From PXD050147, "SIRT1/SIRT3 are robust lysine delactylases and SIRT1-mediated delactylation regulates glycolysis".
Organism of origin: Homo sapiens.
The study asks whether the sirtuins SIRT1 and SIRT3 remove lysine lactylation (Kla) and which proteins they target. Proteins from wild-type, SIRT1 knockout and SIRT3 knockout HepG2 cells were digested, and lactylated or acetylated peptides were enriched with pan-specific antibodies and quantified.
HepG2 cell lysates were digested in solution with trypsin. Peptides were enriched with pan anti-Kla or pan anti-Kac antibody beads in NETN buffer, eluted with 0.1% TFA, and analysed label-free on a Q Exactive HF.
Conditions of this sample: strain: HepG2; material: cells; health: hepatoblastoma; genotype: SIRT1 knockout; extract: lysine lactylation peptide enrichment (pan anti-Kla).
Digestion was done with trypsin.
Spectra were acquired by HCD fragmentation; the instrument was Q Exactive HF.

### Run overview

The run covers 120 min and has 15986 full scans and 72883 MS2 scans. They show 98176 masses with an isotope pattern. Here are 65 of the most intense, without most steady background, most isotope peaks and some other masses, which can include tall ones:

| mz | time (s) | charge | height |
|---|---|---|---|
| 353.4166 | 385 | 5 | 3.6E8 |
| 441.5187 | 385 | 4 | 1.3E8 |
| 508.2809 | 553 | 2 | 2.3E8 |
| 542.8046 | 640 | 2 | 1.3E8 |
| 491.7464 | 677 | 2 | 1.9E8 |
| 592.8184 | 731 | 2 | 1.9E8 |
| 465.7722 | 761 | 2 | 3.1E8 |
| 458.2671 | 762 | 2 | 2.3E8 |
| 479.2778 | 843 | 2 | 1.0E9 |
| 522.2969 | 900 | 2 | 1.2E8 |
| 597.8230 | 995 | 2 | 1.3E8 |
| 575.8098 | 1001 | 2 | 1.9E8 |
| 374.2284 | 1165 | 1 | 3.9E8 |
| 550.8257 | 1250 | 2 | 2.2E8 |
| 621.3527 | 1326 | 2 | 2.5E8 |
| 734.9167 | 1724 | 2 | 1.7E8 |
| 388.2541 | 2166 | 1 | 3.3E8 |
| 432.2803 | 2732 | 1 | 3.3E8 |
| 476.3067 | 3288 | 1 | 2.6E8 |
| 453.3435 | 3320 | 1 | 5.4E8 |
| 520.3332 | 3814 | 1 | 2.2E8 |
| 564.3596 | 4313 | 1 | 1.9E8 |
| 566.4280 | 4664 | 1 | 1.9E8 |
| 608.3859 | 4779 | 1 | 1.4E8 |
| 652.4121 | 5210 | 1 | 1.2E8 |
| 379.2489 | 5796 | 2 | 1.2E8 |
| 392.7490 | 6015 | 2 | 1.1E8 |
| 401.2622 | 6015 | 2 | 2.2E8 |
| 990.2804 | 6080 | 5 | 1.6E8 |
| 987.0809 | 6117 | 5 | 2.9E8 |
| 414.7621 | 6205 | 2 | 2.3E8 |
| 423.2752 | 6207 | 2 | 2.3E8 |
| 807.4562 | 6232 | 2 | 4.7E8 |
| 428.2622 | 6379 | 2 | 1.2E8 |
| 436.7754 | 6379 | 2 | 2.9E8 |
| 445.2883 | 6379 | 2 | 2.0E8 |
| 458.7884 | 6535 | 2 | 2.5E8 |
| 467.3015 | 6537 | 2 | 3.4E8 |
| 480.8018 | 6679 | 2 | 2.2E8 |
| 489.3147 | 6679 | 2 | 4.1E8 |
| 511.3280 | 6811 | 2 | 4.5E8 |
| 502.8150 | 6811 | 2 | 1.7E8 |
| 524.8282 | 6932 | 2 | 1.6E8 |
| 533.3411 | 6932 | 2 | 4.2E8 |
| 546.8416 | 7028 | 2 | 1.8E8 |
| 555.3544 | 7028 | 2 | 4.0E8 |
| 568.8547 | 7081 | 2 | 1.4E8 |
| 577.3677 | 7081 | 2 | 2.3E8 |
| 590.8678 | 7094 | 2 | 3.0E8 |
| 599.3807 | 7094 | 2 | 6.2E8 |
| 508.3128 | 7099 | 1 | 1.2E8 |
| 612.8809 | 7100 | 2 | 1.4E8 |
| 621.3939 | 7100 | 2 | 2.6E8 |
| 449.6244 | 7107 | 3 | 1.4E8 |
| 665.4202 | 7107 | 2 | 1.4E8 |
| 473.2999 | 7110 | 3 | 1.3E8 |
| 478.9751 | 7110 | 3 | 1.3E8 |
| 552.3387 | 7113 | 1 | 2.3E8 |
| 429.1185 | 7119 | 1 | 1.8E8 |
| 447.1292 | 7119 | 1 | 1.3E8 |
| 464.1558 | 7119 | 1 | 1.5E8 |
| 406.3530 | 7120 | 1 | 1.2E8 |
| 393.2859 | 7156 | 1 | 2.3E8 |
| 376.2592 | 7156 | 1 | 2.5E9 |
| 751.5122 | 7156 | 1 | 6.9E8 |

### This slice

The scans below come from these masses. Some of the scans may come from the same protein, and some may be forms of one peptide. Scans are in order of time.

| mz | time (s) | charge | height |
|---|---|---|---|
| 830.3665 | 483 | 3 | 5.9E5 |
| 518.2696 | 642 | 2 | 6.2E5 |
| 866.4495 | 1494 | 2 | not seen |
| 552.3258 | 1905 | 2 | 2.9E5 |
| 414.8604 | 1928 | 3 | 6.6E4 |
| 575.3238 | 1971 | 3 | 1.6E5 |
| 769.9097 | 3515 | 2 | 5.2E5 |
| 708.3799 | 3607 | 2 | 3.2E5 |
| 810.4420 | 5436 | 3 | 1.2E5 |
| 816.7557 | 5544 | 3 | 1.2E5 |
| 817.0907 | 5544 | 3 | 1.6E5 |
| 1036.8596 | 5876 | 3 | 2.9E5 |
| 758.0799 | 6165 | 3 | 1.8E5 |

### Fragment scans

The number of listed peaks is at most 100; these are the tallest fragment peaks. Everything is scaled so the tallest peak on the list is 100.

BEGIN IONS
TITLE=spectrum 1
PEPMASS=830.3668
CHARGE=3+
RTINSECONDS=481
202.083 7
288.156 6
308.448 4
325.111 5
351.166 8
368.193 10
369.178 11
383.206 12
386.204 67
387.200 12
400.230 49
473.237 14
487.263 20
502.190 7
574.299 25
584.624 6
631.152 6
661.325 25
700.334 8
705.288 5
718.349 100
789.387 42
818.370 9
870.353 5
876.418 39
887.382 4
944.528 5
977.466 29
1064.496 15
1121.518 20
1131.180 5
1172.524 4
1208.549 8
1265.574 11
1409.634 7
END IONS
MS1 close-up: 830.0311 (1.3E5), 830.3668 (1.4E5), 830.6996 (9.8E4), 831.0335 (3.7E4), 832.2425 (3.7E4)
Annotated peaks: y4 = 400.23, y5 = 487.26, y6 = 574.30, y7 = 661.33, y8 = 718.35, y9 = 789.39, y10 = 876.42, y11 = 977.47, y12 = 1064.50, y13 = 1121.52, y14 = 1208.55, y15 = 1265.57, y17 = 1409.63, b3 = 386.20, b4 = 473.24, b8 = 818.37, y4-NH3 = 383.21, y8-H2O = 700.33, y8-NH3^2 = 351.17, b3-H2O = 368.19, b3-NH3 = 369.18, b9-H2O = 887.38, internal NS = 202.08, internal K(lac)S = 288.16
Call: NAK(lac)SSGNSSSSGSGSGSTSAGSSSPGAR selected as M+1
Confidence in the match: 0.90
Protein: Aspartyl/asparaginyl beta-hydroxylase (ASPH, Q12797)

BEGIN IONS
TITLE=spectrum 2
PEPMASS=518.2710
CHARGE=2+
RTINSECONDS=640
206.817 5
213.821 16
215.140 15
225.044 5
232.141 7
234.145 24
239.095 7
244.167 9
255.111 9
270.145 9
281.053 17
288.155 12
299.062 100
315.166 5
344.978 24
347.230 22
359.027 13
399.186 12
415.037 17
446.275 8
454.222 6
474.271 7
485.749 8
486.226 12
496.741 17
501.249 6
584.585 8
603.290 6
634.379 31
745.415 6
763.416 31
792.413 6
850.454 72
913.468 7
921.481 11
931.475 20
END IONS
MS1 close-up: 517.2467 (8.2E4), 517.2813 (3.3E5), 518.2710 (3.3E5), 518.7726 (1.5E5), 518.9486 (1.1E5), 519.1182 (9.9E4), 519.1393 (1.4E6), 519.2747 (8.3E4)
Annotated peaks: y2 = 234.15, y3 = 347.23, y5 = 634.38, y6 = 763.42, y7 = 850.45, y8 = 921.48, y6-H2O = 745.42, b3-H2O = 255.11
Call: NASESK(lac)LSK
Confidence in the match: 0.75
Other contenders: none of these (prob. 0.25)
Protein: U3 small nucleolar RNA-associated protein 18 homolog (UTP18, Q9Y5J1), if the peptide is right

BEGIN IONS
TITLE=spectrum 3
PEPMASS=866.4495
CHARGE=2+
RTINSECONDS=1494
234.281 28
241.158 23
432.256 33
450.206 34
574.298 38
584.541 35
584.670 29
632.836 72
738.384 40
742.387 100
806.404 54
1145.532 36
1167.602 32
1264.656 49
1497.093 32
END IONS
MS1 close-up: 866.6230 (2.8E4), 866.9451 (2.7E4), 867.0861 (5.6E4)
Annotated peaks: y5 = 574.30, y7 = 742.39, y10 = 1167.60, y11 = 1264.66, y11^2 = 632.84, y14^2 = 738.38, b7-H2O = 450.21
Call: AGAGPGGPPQK(lac)PAPSSQR
Confidence in the match: 0.40
Other contenders: none of these (prob. 0.60)
Protein: U3 small nucleolar RNA-associated protein 18 homolog (UTP18, Q9Y5J1), if the peptide is right

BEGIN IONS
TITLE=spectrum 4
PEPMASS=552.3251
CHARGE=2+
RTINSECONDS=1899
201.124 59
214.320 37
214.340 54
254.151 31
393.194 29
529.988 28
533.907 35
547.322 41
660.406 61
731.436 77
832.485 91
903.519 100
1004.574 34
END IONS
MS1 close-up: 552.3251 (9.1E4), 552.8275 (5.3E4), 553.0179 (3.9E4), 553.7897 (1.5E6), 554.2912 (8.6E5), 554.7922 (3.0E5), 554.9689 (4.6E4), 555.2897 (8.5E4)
Annotated peaks: y4 = 547.32, y5 = 660.41, y6 = 731.44, y7 = 832.49, y8 = 903.52, y9 = 1004.57, b2 = 201.12, b3-H2O = 254.15
Call: VTATALK(lac)TAR
Confidence in the match: 0.75
Other contenders: none of these (prob. 0.25)
Protein: Pre-rRNA-processing protein TSR2 homolog (TSR2, Q969E8), if the peptide is right

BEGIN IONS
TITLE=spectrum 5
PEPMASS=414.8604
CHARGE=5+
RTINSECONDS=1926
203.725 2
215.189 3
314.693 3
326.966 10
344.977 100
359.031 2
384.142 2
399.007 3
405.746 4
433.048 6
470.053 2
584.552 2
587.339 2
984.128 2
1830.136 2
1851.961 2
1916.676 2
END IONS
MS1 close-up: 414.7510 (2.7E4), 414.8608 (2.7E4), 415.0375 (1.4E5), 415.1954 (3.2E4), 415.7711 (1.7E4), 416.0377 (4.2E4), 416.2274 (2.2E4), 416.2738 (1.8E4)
Annotated peaks: no assignments
Call: unknown

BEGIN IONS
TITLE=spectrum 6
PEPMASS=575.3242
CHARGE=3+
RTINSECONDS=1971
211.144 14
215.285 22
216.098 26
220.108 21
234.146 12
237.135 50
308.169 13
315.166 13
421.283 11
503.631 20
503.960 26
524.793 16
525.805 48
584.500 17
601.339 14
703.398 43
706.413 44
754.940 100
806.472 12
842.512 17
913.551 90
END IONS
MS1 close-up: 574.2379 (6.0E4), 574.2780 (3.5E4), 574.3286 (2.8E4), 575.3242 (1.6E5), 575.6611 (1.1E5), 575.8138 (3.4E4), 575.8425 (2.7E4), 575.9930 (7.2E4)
Annotated peaks: y2 = 234.15, y6 = 703.40, y10^2 = 601.34, y12^2 = 706.41, y13^2 = 754.94, y13^3 = 503.63, b2 = 216.10, internal PPLI = 421.28
Call: TNPPLIQEKPAK(lac)TSK
Confidence in the match: 0.35
Other contenders: none of these (prob. 0.65)
Protein: Eukaryotic translation initiation factor 4 gamma 2 (EIF4G2, P78344), if the peptide is right

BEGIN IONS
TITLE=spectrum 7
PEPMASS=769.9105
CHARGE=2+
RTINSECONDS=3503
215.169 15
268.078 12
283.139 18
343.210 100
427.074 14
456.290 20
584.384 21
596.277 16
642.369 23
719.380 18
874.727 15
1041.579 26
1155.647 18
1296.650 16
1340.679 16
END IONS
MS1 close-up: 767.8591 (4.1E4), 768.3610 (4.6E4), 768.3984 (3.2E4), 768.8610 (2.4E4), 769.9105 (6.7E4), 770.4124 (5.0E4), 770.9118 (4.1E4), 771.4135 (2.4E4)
Annotated peaks: y3 = 343.21, y4 = 456.29, y5 = 642.37, y8 = 1041.58, y12^2 = 719.38, internal PGQ = 283.14, internal PGQNAQ = 596.28
Call: TPGQNAQK(lac)WIPAR
Confidence in the match: 0.75
Other contenders: none of these (prob. 0.25)
Protein: Eukaryotic translation initiation factor 4 gamma 2 (EIF4G2, P78344), if the peptide is right

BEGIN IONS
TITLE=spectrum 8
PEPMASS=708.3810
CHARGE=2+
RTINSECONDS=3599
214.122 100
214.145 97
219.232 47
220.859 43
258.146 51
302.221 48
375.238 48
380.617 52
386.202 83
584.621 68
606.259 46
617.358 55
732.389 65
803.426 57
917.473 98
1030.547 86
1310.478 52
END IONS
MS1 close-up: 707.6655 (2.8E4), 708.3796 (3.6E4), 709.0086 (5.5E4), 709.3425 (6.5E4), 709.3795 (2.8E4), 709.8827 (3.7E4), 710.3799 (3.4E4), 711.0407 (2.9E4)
Annotated peaks: y3 = 375.24, y5 = 617.36, y6 = 732.39, y7 = 803.43, y8 = 917.47, y9 = 1030.55, b2 = 258.15, b3 = 386.20
Call: K(lac)GQLNADEISLR
Confidence in the match: 0.90
Protein: Eukaryotic translation initiation factor 4 gamma 2 (EIF4G2, P78344)

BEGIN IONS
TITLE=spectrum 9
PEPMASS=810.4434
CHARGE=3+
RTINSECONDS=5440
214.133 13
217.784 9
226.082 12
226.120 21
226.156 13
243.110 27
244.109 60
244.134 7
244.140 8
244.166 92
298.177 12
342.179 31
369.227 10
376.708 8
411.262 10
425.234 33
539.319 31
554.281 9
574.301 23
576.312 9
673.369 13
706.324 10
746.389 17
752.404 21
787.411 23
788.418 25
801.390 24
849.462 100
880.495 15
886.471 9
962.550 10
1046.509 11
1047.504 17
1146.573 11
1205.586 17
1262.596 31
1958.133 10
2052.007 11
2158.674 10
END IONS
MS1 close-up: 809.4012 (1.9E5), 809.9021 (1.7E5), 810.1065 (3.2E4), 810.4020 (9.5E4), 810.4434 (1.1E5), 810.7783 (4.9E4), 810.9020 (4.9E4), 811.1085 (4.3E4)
Annotated peaks: y3 = 369.23, y7 = 752.40, y7^2 = 376.71, y8 = 849.46, y8^2 = 425.23, y9 = 962.55, b2 = 243.11, b3 = 342.18, b7 = 880.50, b2-NH3 = 226.08, internal PK(lac)L = 411.26, internal PK(lac)LQ = 539.32
Call: NQVPK(lac)LQPQITM(ox)IPPSAQPPR selected as M+1
Confidence in the match: 0.40
Other contenders: none of these (prob. 0.60)
Protein: Eukaryotic translation initiation factor 4 gamma 2 (EIF4G2, P78344), if the peptide is right

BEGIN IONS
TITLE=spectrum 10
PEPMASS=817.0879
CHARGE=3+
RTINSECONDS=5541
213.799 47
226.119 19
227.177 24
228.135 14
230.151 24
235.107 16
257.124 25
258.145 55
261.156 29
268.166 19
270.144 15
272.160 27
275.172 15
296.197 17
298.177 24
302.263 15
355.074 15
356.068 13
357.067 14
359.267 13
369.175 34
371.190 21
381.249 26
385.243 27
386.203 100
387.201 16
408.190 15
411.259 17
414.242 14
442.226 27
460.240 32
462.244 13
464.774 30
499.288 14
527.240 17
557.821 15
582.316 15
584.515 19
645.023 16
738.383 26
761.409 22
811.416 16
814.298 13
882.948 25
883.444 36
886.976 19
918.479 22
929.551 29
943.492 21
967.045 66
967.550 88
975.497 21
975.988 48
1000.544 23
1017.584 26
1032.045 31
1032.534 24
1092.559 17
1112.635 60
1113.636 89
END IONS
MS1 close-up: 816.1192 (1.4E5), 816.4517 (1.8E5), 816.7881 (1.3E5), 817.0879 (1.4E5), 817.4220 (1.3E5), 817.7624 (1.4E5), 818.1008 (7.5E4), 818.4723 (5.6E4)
Annotated peaks: y2 = 261.16, y3 = 408.19, y7 = 883.44, y7^2 = 442.23, y15^2 = 882.95, y16^2 = 918.48, y17^2 = 975.99, y18^2 = 1032.53, b2 = 258.15, b3 = 386.20, b4 = 499.29, b3-NH3 = 369.18, a2 = 230.15, p-NH3^3 = 811.42
Call: K(lac)GQLN(deam)ADEISLRPAQSFLM(ox)NK
Confidence in the match: 0.20
Other contenders: K(lac)GQLNADEISLRPAQ(deam)SFLM(ox)NK (prob. 0.20); none of these (prob. 0.60)
Protein: Eukaryotic translation initiation factor 4 gamma 2 (EIF4G2, P78344), if the peptide is right

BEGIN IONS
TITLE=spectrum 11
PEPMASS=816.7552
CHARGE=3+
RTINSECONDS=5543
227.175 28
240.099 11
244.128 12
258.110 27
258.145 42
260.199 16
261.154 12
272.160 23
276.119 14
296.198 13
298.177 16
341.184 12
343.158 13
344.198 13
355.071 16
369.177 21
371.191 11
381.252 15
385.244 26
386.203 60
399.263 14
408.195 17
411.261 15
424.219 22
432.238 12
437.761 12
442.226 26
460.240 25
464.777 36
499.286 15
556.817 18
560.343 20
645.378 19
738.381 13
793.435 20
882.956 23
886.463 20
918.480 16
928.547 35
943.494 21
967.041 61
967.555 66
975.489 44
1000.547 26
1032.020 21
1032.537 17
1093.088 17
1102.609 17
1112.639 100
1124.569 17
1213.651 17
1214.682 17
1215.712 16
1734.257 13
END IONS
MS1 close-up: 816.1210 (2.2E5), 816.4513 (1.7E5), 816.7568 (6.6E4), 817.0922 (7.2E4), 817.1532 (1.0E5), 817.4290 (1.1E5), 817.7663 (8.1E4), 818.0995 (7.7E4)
Annotated peaks: y2 = 261.15, y3 = 408.20, y7^2 = 442.23, y15^2 = 882.96, y16^2 = 918.48, y17^2 = 975.49, y18^2 = 1032.02, y20^2 = 1124.57, b2 = 258.15, b3 = 386.20, b4 = 499.29, y2-NH3 = 244.13, y17-CH4SO^2 = 943.49, b3-NH3 = 369.18
Call: K(lac)GQLNADEISLRPAQSFLM(ox)NK
Confidence in the match: 0.40
Other contenders: none of these (prob. 0.60)
Protein: Eukaryotic translation initiation factor 4 gamma 2 (EIF4G2, P78344), if the peptide is right

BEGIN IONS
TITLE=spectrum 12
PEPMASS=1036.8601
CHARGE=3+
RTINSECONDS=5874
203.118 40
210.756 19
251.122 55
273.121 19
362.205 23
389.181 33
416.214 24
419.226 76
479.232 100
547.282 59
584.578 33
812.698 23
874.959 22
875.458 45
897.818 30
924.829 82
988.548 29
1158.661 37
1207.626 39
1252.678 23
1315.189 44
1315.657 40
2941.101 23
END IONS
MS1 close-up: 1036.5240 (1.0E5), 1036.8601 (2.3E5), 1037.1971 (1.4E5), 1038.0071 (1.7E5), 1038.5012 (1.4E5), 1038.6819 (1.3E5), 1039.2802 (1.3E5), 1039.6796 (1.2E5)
Annotated peaks: y3 = 362.21, y4 = 419.23, y5 = 547.28, y8 = 875.46, y9 = 988.55, y11 = 1158.66, y22^2 = 1207.63, y24^2 = 1315.19, b3 = 479.23, a2 = 251.12, internal SQG = 273.12, internal K(lac)SQ = 416.21
Call: FMK(lac)SQGLSQLYHNQSQGLLSQLQGQSK selected as M+1
Confidence in the match: 0.40
Other contenders: none of these (prob. 0.60)
Protein: Eukaryotic translation initiation factor 4 gamma 2 (EIF4G2, P78344), if the peptide is right

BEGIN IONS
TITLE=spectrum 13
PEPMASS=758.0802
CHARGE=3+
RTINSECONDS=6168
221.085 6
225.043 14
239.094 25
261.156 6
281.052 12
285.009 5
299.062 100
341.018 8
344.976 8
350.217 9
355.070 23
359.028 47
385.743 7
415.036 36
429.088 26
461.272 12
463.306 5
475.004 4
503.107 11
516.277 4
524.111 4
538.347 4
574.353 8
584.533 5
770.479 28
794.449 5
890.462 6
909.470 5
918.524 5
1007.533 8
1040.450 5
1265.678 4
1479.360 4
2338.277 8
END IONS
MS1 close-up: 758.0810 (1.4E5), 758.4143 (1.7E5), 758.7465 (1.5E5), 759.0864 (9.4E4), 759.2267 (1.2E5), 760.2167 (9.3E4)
Annotated peaks: y2 = 261.16, y3 = 461.27, y4 = 574.35, y6 = 770.48, y6^2 = 385.74, y10 = 1265.68, b3 = 350.22, b4 = 463.31, b9 = 1007.53, b8-H2O = 890.46
Call: LVHLPSC(cam)TVFSNFPVIK(lac)NK
Confidence in the match: 0.40
Other contenders: none of these (prob. 0.60)
Protein: U3 small nucleolar RNA-associated protein 18 homolog (UTP18, Q9Y5J1), if the peptide is right

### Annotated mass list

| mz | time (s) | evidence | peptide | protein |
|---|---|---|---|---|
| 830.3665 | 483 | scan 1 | NAK(lac)SSGNSSSSGSGSGSTSAGSSSPGAR selected as M+1 | ASPH |
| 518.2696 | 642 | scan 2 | NASESK(lac)LSK (uncertain) | UTP18, if the peptide is right |
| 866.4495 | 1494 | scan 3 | AGAGPGGPPQK(lac)PAPSSQR (only a guess) | UTP18, if the peptide is right |
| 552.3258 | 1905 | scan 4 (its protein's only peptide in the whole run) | VTATALK(lac)TAR (uncertain) | TSR2, if the peptide is right (rests on one peptide) |
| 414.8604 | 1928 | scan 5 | unlabelled | - |
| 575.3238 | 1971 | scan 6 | TNPPLIQEKPAK(lac)TSK (only a guess) | EIF4G2, if the peptide is right |
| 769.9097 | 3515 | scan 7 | TPGQNAQK(lac)WIPAR (uncertain) | EIF4G2, if the peptide is right |
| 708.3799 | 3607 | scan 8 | K(lac)GQLNADEISLR | EIF4G2 |
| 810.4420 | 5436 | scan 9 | NQVPK(lac)LQPQITM(ox)IPPSAQPPR selected as M+1 (only a guess) | EIF4G2, if the peptide is right |
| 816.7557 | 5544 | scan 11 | K(lac)GQLNADEISLRPAQSFLM(ox)NK (only a guess) | EIF4G2, if the peptide is right |
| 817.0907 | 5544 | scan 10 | K(lac)GQLN(deam)ADEISLRPAQSFLM(ox)NK (only a guess) | EIF4G2, if the peptide is right |
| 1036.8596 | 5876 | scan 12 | FMK(lac)SQGLSQLYHNQSQGLLSQLQGQSK selected as M+1 (only a guess) | EIF4G2, if the peptide is right |
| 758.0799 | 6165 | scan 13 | LVHLPSC(cam)TVFSNFPVIK(lac)NK (only a guess) | UTP18, if the peptide is right |